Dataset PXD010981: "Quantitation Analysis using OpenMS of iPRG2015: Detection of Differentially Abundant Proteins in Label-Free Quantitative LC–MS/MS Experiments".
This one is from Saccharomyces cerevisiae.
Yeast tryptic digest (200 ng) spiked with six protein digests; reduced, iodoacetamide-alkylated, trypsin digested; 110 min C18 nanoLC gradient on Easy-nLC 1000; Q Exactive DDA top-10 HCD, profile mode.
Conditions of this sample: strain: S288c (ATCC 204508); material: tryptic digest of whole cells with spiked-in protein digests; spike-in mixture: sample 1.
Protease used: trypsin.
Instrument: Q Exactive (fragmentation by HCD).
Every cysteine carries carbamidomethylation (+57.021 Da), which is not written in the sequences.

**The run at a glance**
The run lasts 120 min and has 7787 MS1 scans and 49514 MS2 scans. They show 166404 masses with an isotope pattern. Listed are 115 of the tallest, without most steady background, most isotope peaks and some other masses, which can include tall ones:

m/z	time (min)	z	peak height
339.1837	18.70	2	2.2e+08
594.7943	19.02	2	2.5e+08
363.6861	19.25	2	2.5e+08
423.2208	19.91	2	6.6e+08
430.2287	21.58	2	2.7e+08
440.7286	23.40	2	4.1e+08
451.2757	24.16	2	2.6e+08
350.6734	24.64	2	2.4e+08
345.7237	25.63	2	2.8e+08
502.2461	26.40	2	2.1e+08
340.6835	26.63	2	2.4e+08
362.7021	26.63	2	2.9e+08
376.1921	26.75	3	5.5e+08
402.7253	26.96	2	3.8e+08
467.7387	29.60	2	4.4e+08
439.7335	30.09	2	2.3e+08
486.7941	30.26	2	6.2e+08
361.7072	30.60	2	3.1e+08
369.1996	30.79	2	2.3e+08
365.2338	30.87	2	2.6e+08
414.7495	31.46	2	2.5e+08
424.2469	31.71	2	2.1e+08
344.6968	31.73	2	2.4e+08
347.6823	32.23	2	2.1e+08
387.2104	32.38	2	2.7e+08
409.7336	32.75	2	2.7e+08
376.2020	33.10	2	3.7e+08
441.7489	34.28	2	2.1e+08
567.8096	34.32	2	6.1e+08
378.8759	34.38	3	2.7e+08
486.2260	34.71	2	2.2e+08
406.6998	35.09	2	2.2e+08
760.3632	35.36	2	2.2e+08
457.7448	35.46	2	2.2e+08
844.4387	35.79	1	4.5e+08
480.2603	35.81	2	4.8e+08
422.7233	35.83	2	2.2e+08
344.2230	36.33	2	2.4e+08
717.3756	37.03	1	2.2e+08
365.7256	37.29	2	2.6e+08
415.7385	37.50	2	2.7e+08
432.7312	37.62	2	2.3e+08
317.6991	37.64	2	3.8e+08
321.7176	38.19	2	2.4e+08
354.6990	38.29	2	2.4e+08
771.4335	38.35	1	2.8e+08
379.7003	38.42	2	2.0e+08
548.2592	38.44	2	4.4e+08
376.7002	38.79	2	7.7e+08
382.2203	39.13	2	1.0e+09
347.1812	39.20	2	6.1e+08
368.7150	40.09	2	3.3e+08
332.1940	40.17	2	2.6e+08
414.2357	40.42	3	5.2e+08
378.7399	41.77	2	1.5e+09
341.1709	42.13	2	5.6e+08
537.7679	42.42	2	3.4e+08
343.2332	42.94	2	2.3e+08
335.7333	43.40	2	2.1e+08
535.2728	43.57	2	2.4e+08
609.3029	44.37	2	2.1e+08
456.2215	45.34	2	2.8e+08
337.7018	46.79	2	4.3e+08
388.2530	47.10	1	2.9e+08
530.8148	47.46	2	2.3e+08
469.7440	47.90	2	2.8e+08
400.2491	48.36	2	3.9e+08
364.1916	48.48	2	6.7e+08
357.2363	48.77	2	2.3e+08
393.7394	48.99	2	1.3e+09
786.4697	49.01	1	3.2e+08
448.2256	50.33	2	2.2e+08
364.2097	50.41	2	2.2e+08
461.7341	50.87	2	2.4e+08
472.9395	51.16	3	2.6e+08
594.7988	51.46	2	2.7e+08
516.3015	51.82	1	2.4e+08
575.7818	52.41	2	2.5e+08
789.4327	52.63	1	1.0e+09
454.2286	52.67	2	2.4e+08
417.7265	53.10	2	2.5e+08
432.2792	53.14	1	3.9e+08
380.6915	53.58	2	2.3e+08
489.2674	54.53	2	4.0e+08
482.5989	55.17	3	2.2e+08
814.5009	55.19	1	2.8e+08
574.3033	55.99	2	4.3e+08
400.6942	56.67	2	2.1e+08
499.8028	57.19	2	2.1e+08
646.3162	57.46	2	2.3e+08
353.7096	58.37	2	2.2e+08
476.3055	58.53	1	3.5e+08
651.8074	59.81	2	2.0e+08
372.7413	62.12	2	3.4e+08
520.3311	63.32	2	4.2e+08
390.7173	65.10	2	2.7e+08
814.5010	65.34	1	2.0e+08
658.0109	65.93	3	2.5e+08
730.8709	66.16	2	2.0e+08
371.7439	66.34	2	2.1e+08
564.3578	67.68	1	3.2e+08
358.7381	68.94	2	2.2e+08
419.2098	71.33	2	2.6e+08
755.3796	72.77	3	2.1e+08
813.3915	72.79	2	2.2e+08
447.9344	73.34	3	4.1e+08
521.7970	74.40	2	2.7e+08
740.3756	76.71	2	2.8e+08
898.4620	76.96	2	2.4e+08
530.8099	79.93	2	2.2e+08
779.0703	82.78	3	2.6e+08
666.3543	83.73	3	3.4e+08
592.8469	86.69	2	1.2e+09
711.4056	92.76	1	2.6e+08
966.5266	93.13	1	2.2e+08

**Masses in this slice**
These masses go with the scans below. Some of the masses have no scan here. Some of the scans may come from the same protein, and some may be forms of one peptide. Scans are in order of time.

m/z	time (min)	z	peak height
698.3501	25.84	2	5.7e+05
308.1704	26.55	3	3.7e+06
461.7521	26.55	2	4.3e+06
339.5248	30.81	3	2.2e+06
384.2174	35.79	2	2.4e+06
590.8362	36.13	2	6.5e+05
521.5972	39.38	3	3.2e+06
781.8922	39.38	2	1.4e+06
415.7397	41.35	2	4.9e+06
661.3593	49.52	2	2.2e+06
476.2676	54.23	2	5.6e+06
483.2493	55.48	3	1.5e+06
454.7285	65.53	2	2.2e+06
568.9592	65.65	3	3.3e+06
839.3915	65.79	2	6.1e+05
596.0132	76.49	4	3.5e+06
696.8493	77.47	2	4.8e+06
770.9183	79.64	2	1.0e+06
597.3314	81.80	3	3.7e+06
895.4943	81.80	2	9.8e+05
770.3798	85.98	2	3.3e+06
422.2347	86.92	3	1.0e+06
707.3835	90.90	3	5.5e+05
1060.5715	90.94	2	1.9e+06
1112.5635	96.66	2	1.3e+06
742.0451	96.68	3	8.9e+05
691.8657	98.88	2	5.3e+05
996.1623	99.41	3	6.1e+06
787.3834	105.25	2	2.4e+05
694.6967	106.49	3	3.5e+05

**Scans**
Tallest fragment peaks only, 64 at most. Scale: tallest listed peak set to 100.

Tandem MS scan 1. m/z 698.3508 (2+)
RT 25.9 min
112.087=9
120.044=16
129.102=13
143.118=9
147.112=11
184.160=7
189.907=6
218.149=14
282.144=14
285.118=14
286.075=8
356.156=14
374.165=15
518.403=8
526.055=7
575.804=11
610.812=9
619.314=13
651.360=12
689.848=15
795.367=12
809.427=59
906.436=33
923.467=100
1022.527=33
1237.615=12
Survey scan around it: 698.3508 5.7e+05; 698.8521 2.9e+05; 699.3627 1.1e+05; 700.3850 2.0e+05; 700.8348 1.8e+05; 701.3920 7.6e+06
Peak annotations:
147.112: y1 +K
651.360: y5
809.427: y7 +GT
923.467: y8 +N
1022.527: y9 +V
575.804: y11 2+ +GA
1237.615: y12 +S
619.314: y12 2+
374.165: b5
129.102: y1-H2O
906.436: y8-NH3
610.812: y12-NH3 2+
285.118: b4-H2O
356.156: b5-H2O
689.848: precursor-NH3 2+
112.087: immonium R-NH3
Proposed sequence: ASSGAVNGTSFNRK (0.99)
Source protein: Nuclear GTP-binding protein NUG1 (NUG1, P40010)

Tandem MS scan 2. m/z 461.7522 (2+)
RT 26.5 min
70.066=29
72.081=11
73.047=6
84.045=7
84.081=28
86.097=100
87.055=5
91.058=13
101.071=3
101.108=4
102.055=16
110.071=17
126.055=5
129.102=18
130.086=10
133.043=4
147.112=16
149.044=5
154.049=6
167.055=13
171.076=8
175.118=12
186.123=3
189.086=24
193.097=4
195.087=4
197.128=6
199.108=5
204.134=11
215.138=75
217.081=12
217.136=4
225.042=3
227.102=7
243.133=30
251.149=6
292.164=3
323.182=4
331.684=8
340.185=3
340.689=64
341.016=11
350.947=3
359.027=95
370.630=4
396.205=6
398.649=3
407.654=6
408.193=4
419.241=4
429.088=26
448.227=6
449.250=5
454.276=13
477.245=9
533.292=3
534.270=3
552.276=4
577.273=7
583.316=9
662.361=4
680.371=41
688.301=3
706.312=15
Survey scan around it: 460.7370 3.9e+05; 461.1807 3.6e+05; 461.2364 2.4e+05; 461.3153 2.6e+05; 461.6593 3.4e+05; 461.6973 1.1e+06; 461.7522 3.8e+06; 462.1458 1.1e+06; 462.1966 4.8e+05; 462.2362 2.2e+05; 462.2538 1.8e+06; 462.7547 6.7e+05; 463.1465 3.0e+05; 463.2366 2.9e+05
Peak annotations:
147.112: y1 +K
204.134: y2 +G
454.276: y4 +LH
583.316: y5 +E
292.164: y5 2+
680.371: y6 +P
340.689: y6 2+
243.133: b2 +LE
340.185: b3 +P
129.102: y1-H2O
130.086: y1-NH3
186.123: y2-H2O
323.182: y3-H2O
662.361: y6-H2O
331.684: y6-H2O 2+
396.205: y7-H2O 2+
215.138: a2
195.087: int. HG
199.108: int. EP-CO
227.102: int. EP
251.149: int. LH
477.245: int. PELH
70.066: immonium P
84.045: immonium E-H2O
84.081: immonium K-NH3
86.097: immonium L/I
101.108: immonium K
102.055: immonium E
110.071: immonium H
Proposed sequence: LEPELHGK (0.98)
Source protein: Sideroflexin FSF1 (FSF1, Q12029)

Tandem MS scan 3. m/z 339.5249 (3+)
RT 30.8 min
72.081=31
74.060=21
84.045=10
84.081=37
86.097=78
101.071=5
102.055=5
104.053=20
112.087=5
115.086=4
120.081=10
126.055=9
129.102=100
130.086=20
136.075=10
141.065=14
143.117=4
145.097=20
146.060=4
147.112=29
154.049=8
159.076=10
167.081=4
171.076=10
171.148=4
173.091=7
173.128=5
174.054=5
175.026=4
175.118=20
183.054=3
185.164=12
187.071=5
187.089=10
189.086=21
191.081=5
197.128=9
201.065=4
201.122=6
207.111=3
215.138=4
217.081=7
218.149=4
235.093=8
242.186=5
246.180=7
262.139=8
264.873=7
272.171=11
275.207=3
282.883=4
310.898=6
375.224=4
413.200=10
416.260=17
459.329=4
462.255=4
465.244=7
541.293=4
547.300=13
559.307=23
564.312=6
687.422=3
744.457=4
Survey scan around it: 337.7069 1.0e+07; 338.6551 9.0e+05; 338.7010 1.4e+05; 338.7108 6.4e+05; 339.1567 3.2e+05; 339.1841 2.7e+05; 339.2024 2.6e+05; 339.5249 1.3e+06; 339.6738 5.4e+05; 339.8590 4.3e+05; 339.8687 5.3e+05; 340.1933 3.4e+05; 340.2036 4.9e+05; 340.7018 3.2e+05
Peak annotations:
147.112: y1 +K
74.060: y1 2+
262.139: y2 +D
375.224: y3 +L
462.255: y4 +S
559.307: y5 +P
217.081: b2 +SE
129.102: y1-H2O
130.086: y1-NH3
541.293: y5-H2O
189.086: a2
413.200: int. PSLD
84.045: immonium E-H2O
84.081: immonium K-NH3
86.097: immonium L/I
102.055: immonium E
Proposed sequence: SELKPSLDK (0.99)
Source protein: Ribosome quality control complex subunit 2 (RQC2, Q12532)

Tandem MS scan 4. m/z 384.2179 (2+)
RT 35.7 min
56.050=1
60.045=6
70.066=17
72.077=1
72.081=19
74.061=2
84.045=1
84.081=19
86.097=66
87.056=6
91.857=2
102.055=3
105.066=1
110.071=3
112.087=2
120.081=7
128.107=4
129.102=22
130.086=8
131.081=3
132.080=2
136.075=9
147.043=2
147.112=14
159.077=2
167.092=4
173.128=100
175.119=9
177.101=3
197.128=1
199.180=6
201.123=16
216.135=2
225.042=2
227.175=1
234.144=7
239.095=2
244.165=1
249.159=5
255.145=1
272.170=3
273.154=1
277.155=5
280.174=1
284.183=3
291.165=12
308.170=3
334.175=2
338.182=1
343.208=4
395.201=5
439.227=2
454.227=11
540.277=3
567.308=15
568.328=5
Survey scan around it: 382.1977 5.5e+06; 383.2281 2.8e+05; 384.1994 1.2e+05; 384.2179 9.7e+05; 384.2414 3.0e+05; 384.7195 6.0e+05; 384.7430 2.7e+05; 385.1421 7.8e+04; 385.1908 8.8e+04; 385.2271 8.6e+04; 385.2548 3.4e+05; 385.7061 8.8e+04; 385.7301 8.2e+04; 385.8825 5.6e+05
Peak annotations:
147.112: y1 +K
234.144: y2 +S
291.165: y3 +G
454.227: y4 +Y
567.308: y5 +L
201.123: b2 +SI
129.102: y1-H2O
130.086: y1-NH3
216.135: y2-H2O
273.154: y3-H2O
60.045: a1
173.128: a2
199.180: int. IL-CO
227.175: int. IL
249.159: int. LY-CO
277.155: int. LY
334.175: int. LYG
84.081: immonium K-NH3
86.097: immonium L/I
136.075: immonium Y
Proposed sequence: SILYGSK (0.99)
Source protein: mRNA-binding protein PUF3 (PUF3, Q07807)

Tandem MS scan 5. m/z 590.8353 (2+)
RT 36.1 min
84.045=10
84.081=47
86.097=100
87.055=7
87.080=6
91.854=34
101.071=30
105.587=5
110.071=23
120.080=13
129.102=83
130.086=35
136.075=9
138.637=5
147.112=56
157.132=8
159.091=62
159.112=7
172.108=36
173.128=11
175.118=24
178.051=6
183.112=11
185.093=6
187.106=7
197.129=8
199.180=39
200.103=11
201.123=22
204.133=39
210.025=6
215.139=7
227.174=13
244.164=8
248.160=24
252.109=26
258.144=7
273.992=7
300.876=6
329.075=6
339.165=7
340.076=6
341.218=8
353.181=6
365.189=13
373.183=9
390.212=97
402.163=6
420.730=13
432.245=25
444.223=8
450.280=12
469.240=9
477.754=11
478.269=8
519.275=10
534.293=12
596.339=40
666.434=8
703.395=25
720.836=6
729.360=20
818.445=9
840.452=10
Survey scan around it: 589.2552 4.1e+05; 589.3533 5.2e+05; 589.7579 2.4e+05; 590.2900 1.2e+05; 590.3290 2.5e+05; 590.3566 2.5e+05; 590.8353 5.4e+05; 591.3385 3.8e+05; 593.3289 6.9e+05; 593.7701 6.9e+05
Peak annotations:
147.112: y1 +K
248.160: y2 +T
432.245: y4 +PS
519.275: y5 +S
703.395: y7 +IA
840.452: y8 +H
420.730: y8 2+
477.754: y9 2+ +N
534.293: y10 2+ +L
227.174: b2 +IL
341.218: b3 +N
129.102: y1-H2O
130.086: y1-NH3
469.240: y9-NH3 2+
199.180: a2
365.189: int. LNH
84.081: immonium K-NH3
86.097: immonium L/I
87.055: immonium N
110.071: immonium H
Proposed sequence: ILNHIASPSTK (0.99)
Source protein: Protein TMA108 (TMA108, P40462)

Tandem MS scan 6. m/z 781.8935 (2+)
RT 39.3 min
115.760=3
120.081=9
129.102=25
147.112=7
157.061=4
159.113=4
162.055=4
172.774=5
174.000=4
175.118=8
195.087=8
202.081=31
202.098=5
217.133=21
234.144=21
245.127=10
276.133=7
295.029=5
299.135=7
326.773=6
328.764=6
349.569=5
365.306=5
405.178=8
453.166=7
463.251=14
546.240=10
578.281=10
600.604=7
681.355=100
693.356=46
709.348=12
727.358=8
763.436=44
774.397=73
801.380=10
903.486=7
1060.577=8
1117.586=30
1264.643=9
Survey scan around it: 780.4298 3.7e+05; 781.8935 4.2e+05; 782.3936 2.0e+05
Peak annotations:
147.112: y1 +K
234.144: y2 +S
463.251: y4 +TQ
578.281: y5 +D
774.397: y7 +PV
1117.586: y11
1264.643: y12 +F
681.355: y13 2+ +P
202.081: b2 +SN
299.135: b3 +P
129.102: y1-H2O
217.133: int. PF-CO
245.127: int. PF
120.081: immonium F
Proposed sequence: SNPFGSAKPVDTQSK (0.99)
Source protein: Protein PSP2 (PSP2, P50109)

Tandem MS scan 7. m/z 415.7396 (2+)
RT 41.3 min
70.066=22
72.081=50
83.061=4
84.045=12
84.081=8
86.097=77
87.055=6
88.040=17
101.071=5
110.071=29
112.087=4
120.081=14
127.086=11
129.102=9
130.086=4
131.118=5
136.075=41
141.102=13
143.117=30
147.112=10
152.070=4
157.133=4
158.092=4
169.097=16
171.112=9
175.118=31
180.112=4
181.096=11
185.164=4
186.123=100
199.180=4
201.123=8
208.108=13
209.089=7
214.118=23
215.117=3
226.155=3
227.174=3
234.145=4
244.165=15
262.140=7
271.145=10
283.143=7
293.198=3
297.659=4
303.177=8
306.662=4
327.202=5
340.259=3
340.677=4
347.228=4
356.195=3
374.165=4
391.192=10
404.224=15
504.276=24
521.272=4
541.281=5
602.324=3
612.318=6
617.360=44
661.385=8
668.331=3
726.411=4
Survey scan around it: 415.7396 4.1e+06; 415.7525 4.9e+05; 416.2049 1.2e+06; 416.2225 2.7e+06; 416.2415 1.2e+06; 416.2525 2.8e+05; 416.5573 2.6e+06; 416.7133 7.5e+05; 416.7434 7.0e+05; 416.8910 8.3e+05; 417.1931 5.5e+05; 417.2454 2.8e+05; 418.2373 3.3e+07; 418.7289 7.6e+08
Peak annotations:
175.118: y1 +R
391.192: y3 +TD
504.276: y4 +L
617.360: y5 +L
214.118: b2 +NV
327.202: b3 +L
158.092: y1-NH3
374.165: y3-NH3
87.055: a1
186.123: a2
199.180: int. LL-CO
227.174: int. LL
72.081: immonium V
86.097: immonium L/I
88.040: immonium D
112.087: immonium R-NH3
Proposed sequence: NVLLTDR (0.95)
Source protein: Protein TMA108 (TMA108, P40462)

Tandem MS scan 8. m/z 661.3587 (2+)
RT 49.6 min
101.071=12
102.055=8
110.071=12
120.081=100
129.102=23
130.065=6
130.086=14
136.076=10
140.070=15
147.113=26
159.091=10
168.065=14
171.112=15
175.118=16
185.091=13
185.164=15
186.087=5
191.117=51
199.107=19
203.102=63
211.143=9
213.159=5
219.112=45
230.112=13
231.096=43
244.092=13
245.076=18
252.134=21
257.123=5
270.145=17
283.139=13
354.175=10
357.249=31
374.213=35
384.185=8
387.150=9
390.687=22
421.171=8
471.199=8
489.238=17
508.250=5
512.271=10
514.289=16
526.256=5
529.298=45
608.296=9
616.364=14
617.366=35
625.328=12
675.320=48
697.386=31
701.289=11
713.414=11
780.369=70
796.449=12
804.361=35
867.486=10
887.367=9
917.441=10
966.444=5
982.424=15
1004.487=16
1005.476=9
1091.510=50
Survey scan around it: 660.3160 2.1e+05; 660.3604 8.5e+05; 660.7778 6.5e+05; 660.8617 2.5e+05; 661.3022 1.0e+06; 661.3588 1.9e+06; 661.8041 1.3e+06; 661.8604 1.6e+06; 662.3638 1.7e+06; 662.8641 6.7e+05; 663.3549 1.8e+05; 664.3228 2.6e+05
Peak annotations: no assignments
Proposed sequence: unknown

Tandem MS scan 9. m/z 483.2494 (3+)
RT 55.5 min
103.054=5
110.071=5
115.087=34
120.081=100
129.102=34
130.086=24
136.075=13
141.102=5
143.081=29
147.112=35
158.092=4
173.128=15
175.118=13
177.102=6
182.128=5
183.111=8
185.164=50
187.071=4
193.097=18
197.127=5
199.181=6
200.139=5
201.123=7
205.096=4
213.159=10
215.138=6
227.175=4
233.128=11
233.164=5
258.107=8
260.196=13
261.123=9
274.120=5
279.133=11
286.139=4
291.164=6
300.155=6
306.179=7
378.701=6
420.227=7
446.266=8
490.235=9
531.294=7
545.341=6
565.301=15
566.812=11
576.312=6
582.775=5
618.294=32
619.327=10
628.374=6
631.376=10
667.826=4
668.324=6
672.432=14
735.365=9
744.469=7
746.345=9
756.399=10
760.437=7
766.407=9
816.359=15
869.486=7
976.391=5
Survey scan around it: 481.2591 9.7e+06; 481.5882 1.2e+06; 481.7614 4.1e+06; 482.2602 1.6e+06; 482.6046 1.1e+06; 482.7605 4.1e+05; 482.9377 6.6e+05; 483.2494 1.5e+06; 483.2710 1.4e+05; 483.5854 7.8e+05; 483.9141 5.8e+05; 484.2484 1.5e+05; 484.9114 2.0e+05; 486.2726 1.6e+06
Peak annotations:
147.112: y1 +K
260.196: y2 +L
420.227: y3 +C
746.345: y6 +PND
582.775: y9 2+ +FRD
618.294: y10 2+ +A
667.826: y11 2+ +V
213.159: b2 +LV
129.102: y1-H2O
130.086: y1-NH3
185.164: a2
490.235: int. AFRD
120.081: immonium F
668.324: y11 2+ 13C
Proposed sequence: LVAFRDPNDCLK (0.99)
Source protein: Antiviral helicase SKI2 (SKI2, P35207)

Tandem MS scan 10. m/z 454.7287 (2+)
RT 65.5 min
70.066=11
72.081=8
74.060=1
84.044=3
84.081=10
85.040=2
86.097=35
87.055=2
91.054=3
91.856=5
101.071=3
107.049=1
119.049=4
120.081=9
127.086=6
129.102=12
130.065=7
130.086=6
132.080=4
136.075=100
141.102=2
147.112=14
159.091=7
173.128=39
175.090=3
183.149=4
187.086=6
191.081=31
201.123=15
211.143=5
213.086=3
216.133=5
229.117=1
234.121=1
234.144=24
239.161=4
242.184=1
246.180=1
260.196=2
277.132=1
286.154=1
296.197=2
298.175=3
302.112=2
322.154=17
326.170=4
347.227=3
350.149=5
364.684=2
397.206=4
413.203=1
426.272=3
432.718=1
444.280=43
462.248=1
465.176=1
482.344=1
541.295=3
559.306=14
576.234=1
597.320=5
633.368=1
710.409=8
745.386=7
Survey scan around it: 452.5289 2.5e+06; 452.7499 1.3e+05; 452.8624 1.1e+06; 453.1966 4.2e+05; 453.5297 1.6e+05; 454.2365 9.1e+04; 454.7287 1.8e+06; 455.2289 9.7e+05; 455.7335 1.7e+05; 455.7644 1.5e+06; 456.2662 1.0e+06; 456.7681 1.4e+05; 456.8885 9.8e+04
Peak annotations:
147.112: y1 +K
234.144: y2 +S
347.227: y3 +L
444.280: y4 +P
559.306: y5 +D
745.386: y6 +W
350.149: b2 +YW
465.176: b3 +D
129.102: y1-H2O
130.086: y1-NH3
216.133: y2-H2O
426.272: y4-H2O
541.295: y5-H2O
364.684: y6-NH3 2+
322.154: a2
173.128: int. LS-CO
183.149: int. PL-CO
201.123: int. LS
211.143: int. PL
213.086: int. DP
298.175: int. PLS
302.112: int. WD
326.170: int. DPL
413.203: int. DPLS
70.066: immonium P
84.081: immonium K-NH3
86.097: immonium L/I
136.075: immonium Y
159.091: immonium W
Proposed sequence: YWDPLSK (0.99)
Source protein: Protein TMA108 (TMA108, P40462)

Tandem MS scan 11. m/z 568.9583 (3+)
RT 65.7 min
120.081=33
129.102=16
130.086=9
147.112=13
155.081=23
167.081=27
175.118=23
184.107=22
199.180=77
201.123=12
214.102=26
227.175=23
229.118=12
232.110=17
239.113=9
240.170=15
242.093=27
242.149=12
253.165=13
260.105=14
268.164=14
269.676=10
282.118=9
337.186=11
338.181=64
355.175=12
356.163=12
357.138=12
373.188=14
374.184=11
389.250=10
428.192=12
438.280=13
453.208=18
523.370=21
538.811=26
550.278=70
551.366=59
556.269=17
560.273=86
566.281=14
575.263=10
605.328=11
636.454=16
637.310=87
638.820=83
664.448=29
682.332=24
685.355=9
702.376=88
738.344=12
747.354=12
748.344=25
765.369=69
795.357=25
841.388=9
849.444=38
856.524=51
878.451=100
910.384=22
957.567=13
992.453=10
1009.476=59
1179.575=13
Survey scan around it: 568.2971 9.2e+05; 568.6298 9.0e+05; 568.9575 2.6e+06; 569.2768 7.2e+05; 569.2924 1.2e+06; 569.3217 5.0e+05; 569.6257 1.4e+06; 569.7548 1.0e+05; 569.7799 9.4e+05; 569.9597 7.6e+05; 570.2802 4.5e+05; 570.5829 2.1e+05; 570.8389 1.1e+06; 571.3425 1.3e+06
Peak annotations:
147.112: y1 +K
389.250: y3 +NK
605.328: y5 +SE
702.376: y6 +P
849.444: y7 +F
1009.476: y8 +C
1179.575: y10 +GI
638.820: y11 2+ +P
682.332: y12 2+ +S
227.175: b2 +IL
129.102: y1-H2O
130.086: y1-NH3
685.355: y6-NH3
992.453: y8-NH3
199.180: a2
268.164: int. PGI
357.138: int. DSPG
428.192: int. PGIC
556.269: int. PSENK
575.263: int. PGICF
120.081: immonium F
Proposed sequence: ILDSPGICFPSENKK (0.99)
Source protein: Nuclear GTP-binding protein NUG1 (NUG1, P40010)

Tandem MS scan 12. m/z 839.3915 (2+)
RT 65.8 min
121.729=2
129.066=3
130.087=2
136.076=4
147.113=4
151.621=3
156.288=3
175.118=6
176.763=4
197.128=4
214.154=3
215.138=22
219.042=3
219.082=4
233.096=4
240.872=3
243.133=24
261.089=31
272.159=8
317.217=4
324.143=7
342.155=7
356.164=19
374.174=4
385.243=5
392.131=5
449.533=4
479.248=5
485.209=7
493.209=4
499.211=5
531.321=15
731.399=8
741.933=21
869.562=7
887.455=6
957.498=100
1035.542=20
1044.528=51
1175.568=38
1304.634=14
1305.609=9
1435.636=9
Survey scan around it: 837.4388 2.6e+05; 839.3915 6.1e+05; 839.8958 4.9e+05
Peak annotations:
175.118: y1 +R
531.321: y5
731.399: y7 +AE
957.498: y9 +PE
479.248: y9 2+
1044.528: y10 +S
1175.568: y11 +M
1435.636: y13 +ME
243.133: b2 +EI
374.174: b3 +M
356.164: b3-H2O
485.209: b4-H2O
215.138: a2
233.096: int. ME-CO
261.089: int. ME
392.131: int. MEM
Proposed sequence: EIMEMSPEAEGTVVR (0.99)
Source protein: Antiviral helicase SKI2 (SKI2, P35207)

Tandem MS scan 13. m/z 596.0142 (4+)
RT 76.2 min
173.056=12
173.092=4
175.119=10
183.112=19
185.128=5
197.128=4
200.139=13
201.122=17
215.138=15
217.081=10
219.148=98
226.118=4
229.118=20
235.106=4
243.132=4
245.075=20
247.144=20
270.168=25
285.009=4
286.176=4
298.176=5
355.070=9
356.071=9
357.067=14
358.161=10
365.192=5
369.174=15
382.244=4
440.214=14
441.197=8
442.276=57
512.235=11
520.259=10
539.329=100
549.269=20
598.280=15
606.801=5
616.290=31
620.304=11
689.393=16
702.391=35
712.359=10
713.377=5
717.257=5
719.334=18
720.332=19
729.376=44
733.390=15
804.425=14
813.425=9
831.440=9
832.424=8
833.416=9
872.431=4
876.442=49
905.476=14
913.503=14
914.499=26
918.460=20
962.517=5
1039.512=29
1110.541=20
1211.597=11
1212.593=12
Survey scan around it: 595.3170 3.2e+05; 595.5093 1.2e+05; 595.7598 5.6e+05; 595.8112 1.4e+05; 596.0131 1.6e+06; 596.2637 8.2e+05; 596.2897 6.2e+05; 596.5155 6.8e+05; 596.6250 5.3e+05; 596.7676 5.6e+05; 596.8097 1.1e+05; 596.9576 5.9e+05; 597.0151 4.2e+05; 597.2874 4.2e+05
Peak annotations: no assignments
Proposed sequence: unidentified

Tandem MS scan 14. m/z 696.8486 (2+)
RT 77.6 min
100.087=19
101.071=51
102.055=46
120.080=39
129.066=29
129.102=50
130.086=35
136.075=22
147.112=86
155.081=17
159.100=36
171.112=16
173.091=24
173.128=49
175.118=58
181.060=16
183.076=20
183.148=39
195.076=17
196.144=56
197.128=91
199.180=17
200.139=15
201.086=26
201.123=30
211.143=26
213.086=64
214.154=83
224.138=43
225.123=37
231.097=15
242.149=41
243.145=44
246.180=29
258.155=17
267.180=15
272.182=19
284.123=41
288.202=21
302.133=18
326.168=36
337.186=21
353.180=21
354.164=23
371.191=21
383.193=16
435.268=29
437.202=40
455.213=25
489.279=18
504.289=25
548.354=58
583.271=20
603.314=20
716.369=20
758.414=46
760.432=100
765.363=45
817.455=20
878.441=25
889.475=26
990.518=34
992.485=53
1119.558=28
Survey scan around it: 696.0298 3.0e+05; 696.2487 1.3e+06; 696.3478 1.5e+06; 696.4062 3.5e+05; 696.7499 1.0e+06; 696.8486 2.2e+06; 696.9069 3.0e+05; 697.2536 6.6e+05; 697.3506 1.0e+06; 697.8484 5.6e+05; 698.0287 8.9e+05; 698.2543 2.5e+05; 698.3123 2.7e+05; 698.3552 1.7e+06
Peak annotations:
147.112: y1 +K
246.180: y2 +V
765.363: y6
878.441: y7 +L
992.485: y8 +N
201.086: b2 +EA
302.133: b3 +T
129.102: y1-H2O
130.086: y1-NH3
183.076: b2-H2O
284.123: b3-H2O
102.055: a1
173.091: a2
101.071: immonium Q
Proposed sequence: EATVNLMQEMVK (0.99)
Source protein: Antiviral helicase SKI2 (SKI2, P35207)

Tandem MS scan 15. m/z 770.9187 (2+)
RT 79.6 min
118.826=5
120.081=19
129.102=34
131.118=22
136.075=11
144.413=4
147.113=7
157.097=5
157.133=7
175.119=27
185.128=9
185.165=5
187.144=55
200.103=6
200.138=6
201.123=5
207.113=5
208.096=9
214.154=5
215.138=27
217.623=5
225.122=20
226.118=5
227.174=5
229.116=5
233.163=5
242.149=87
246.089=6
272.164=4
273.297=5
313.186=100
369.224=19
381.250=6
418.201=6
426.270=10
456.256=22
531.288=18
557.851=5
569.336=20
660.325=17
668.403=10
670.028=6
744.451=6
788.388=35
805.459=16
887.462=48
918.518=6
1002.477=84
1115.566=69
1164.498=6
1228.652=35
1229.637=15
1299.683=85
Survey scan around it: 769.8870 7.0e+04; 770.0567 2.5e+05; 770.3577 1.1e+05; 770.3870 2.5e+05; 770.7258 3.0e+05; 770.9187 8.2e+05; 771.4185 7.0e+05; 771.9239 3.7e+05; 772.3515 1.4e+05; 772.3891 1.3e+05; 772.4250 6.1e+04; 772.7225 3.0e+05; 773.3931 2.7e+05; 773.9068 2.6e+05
Peak annotations:
175.119: y1 +R
418.201: y3 +NE
531.288: y4 +L
660.325: y5 +E
788.388: y6 +Q
887.462: y7 +V
1002.477: y8 +D
1115.566: y9 +L
1228.652: y10 +L
1299.683: y11 +A
242.149: b2 +IQ
313.186: b3 +A
426.270: b4 +L
225.122: b2-NH3
214.154: a2
157.133: int. AL-CO
185.128: int. AL
200.103: int. QA
201.123: int. LD-CO
227.174: int. LL
229.116: int. LD
Proposed sequence: IQALLDVQELNER (0.99)
Source protein: Ribosome quality control complex subunit 2 (RQC2, Q12532)

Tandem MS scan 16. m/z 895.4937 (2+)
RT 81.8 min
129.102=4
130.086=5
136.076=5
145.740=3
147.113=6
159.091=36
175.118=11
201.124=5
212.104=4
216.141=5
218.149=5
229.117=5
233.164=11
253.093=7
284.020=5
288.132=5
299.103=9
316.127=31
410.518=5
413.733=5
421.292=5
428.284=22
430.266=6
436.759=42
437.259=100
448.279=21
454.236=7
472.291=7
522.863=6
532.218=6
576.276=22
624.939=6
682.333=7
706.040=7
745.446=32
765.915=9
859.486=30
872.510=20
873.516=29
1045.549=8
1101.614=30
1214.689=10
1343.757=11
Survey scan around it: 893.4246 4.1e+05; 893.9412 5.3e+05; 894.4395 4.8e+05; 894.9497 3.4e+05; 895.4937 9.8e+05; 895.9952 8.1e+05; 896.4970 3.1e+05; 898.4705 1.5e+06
Peak annotations:
147.113: y1 +K
448.279: y4 +STL
745.446: y7 +PSI
859.486: y8 +N
1101.614: y10 +NK
1214.689: y11 +I
1343.757: y12 +E
576.276: b4
1045.549: b8
765.915: b13 2+
129.102: y1-H2O
130.086: y1-NH3
430.266: y4-H2O
233.164: a2
159.091: immonium W
Proposed sequence: LFWEINKNPSISTLK (0.99)
Source protein: Protein PSP2 (PSP2, P50109)

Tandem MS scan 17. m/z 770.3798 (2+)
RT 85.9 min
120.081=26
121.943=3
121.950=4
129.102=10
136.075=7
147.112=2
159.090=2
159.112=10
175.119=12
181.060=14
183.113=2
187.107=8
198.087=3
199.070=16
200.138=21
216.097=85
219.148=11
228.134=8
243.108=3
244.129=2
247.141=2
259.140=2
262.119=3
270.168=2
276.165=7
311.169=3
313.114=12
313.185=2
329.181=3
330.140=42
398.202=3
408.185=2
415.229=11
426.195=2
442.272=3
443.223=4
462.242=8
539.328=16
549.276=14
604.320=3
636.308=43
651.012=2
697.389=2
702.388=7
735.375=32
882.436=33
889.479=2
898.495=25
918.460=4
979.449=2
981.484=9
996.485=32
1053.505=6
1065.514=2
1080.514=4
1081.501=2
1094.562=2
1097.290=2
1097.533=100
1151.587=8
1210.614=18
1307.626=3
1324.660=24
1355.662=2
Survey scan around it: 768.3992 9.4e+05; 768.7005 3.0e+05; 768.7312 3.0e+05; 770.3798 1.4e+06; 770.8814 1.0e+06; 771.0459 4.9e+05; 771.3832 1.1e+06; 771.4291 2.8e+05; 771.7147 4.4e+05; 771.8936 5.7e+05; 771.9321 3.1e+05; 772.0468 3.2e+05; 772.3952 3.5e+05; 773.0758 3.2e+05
Peak annotations:
175.119: y1 +R
276.165: y2 +T
462.242: y3 +W
549.276: y4 +S
636.308: y5 +S
735.375: y6 +V
882.436: y7 +F
996.485: y8 +N
1097.533: y9 +T
1210.614: y10 +I
1324.660: y11 +N
216.097: b2 +SQ
330.140: b3 +N
443.223: b4 +I
259.140: y2-NH3
1080.514: y9-NH3
1307.626: y11-NH3
198.087: b2-H2O
199.070: b2-NH3
313.114: b3-NH3
426.195: b4-NH3
415.229: a4
159.112: int. VS-CO
187.107: int. VS
200.138: int. NI-CO
219.148: int. FV-CO
228.134: int. NI
243.108: int. QN
247.141: int. FV
262.119: int. NF
311.169: int. NIT-H2O
329.181: int. NIT
120.081: immonium F
159.090: immonium W
Proposed sequence: SQNITNFVSSWTR (0.99)
Source protein: Protein TMA108 (TMA108, P40462)

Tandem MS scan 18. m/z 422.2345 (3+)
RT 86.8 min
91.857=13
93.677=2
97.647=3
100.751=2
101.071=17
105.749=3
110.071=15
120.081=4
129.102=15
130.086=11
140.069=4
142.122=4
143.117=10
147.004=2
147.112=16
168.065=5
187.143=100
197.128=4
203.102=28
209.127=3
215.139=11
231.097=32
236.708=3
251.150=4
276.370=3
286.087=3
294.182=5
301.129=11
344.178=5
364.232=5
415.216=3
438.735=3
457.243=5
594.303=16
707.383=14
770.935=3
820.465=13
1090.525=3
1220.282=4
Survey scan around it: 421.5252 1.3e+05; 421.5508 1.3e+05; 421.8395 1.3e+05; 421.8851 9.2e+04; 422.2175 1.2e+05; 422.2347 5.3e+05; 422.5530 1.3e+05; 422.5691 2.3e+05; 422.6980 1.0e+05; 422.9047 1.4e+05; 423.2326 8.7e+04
Peak annotations:
147.112: y1 +K
294.182: y2 +F
457.243: y3 +Y
594.303: y4 +H
707.383: y5 +L
820.465: y6 +I
215.139: b2 +TL
129.102: y1-H2O
130.086: y1-NH3
197.128: b2-H2O
187.143: a2
203.102: int. TE-CO
231.097: int. TE
251.150: int. LH
301.129: int. HY
344.178: int. LTE
364.232: int. ILH
110.071: immonium H
120.081: immonium F
Proposed sequence: TLTEILHYFK (0.99)
Source protein: Ribosome quality control complex subunit 2 (RQC2, Q12532)

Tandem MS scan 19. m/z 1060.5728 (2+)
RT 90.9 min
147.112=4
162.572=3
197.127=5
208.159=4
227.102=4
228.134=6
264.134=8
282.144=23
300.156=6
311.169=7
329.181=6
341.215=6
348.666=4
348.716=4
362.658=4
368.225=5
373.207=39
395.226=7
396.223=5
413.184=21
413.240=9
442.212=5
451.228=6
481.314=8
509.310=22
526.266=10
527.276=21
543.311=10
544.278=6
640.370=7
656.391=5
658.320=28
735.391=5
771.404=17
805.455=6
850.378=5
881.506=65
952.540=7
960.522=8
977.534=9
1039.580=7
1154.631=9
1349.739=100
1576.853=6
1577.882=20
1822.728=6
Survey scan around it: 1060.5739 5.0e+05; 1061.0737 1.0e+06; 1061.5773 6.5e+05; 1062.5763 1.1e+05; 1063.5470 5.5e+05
Peak annotations:
147.112: y1 +K
373.207: y3 +PE
543.311: y5 +GL
656.391: y6 +L
881.506: y9 +PGA
952.540: y10 +A
1039.580: y11 +S
1349.739: y14 +PVN
1576.853: y16 +NI
544.278: b5
658.320: b6 +N
771.404: b7 +I
413.184: b4-H2O
526.266: b5-H2O
197.127: int. PV
227.102: int. PE
228.134: int. IN
282.144: int. PTT-H2O
300.156: int. PTT
311.169: int. PVN
329.181: int. TIN
341.215: int. INI
396.223: int. PGALG
413.240: int. PTTI
527.276: int. PTTIN
Proposed sequence: MPTTINIPVNSAPGALGLPEK (0.99)
Source protein: Thiosulfate sulfurtransferase RDL2, mitochondrial (RDL2, Q08742)

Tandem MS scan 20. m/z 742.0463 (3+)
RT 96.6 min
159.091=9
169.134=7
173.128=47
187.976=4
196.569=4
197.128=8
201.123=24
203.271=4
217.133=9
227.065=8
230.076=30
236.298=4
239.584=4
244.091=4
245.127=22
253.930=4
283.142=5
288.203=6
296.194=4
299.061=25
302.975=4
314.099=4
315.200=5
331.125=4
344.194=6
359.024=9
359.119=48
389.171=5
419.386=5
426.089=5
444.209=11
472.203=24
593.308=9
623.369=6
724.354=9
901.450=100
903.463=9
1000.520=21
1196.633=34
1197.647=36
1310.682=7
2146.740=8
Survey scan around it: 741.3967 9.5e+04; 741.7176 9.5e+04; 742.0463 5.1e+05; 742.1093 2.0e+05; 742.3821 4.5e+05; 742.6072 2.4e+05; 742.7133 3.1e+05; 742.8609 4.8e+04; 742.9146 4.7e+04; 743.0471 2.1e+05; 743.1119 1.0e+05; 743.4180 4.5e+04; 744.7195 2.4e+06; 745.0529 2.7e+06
Peak annotations:
288.203: y2 +LR
901.450: y7
1000.520: y8 +V
1196.633: y10 +PV
1310.682: y11 +N
359.119: b3 +(ac)-SDN
472.203: b4 +L
227.065: b2-H2O
331.125: a3
444.209: a4
169.134: int. PV-CO
173.128: int. LS-CO
197.128: int. PV
201.123: int. LS
230.076: int. DN
244.091: int. EN
296.194: int. PVV
Proposed sequence: (ac)-SDNLLSLENPVVPSHYELR (0.90)
Source protein: Protein TMA108 (TMA108, P40462)

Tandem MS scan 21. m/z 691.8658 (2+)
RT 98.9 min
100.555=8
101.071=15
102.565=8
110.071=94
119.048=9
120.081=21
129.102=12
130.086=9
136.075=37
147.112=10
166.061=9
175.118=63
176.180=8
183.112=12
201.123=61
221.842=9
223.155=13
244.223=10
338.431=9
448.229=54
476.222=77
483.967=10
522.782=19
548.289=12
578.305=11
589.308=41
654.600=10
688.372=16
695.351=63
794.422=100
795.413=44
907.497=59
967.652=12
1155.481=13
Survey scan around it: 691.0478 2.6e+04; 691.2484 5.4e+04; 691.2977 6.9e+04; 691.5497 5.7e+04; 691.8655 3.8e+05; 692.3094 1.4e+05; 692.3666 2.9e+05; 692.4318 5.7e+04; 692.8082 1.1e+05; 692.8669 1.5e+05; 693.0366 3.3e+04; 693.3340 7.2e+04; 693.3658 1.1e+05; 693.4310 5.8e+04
Peak annotations:
175.118: y1 +R
548.289: y4 +MLE
695.351: y5 +F
794.422: y6 +V
907.497: y7 +L
522.782: y8 2+ +H
476.222: b4
589.308: b5 +L
688.372: b6 +V
578.305: y9-NH3 2+
183.112: a2
448.229: a4
101.071: immonium Q
110.071: immonium H
120.081: immonium F
Proposed sequence: (pyro)-QVQHLVFMLER (0.99)
Source protein: Phosphatidylinositol transfer protein PDR16 (PDR16, P53860)

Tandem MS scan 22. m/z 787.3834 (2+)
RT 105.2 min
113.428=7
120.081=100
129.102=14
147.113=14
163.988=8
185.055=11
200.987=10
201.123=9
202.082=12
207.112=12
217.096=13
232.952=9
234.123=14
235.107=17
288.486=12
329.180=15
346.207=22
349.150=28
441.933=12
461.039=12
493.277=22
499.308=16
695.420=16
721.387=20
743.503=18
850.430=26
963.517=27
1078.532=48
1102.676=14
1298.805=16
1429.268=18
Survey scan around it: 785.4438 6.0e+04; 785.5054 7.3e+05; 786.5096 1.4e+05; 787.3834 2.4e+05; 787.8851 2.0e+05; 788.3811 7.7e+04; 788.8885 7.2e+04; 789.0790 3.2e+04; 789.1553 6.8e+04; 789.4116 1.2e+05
Peak annotations:
147.113: y1 +K
346.207: y3 +QA
493.277: y4 +F
721.387: y6 +DL
850.430: y7 +E
963.517: y8 +I
1078.532: y9 +D
235.107: b2 +FS
349.150: b3 +N
129.102: y1-H2O
201.123: y2-NH3
329.180: y3-NH3
217.096: b2-H2O
207.112: a2
202.082: int. SN
120.081: immonium F
Proposed sequence: FSNFDIEDLFQAK (0.90)
Source protein: Protein PSP2 (PSP2, P50109)

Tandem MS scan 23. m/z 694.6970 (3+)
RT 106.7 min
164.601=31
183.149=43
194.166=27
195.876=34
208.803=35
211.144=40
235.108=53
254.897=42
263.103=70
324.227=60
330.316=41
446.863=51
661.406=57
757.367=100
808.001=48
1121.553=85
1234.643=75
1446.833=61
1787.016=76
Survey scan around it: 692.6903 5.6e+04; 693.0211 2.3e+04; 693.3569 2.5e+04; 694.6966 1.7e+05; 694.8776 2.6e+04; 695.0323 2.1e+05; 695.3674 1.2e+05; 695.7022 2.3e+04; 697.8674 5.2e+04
Peak annotations:
757.367: y6
1121.553: y9 +NHL
1234.643: y10 +I
263.103: b2 +FD
235.108: a2
324.227: int. PIL
Proposed sequence: FDYPILVINHLAQGYYR (0.90)
Source protein: Protein TMA108 (TMA108, P40462)

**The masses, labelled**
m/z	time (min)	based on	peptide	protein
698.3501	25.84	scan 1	ASSGAVNGTSFNRK	NUG1
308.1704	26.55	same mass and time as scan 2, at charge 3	LEPELHGK	FSF1
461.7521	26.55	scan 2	LEPELHGK	FSF1
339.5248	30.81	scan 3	SELKPSLDK	RQC2
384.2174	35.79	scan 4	SILYGSK	PUF3
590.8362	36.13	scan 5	ILNHIASPSTK	TMA108
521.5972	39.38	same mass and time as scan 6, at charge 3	SNPFGSAKPVDTQSK	PSP2
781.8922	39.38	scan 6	SNPFGSAKPVDTQSK	PSP2
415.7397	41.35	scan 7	NVLLTDR	TMA108
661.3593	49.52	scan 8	unlabelled	-
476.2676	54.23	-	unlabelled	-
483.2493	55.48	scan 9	LVAFRDPNDCLK	SKI2
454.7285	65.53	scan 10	YWDPLSK	TMA108
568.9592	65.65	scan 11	ILDSPGICFPSENKK	NUG1
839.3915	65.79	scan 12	EIMEMSPEAEGTVVR	SKI2
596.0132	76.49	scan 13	unlabelled	-
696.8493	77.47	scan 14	EATVNLMQEMVK	SKI2
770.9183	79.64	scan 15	IQALLDVQELNER	RQC2
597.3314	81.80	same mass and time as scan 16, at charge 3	LFWEINKNPSISTLK	PSP2
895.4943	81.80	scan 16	LFWEINKNPSISTLK	PSP2
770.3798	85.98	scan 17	SQNITNFVSSWTR	TMA108
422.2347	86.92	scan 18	TLTEILHYFK	RQC2
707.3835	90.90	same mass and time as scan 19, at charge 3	MPTTINIPVNSAPGALGLPEK	RDL2
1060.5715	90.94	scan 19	MPTTINIPVNSAPGALGLPEK	RDL2
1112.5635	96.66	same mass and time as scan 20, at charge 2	(ac)-SDNLLSLENPVVPSHYELR	TMA108
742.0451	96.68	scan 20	(ac)-SDNLLSLENPVVPSHYELR	TMA108
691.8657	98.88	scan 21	(pyro)-QVQHLVFMLER	PDR16
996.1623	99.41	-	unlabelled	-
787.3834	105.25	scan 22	FSNFDIEDLFQAK	PSP2
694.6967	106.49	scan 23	FDYPILVINHLAQGYYR	TMA108

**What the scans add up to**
- Scans 1 and 11: 2 peptides of Nuclear GTP-binding protein NUG1 (NUG1, P40010). These scans cover residues 241-254 and 334-348 of its 520 residues.
- Scans 3, 15 and 18: 3 peptides of Ribosome quality control complex subunit 2 (RQC2, Q12532). These scans cover residues 375-387, 922-930 and 966-975 of its 1038 residues.
- Scans 5, 7, 10, 17, 20 and 23: 6 peptides of Protein TMA108 (TMA108, P40462). These scans cover residues 2-20, 476-488, 549-555, 559-575, 629-639 and 644-650 of its 946 residues.
- Scans 6, 16 and 22: 3 peptides of Protein PSP2 (PSP2, P50109). These scans cover residues 120-132, 141-155 and 238-252 of its 593 residues.
- Scans 9, 12 and 14: 3 peptides of Antiviral helicase SKI2 (SKI2, P35207). These scans cover residues 880-891, 904-915 and 1226-1240 of its 1287 residues.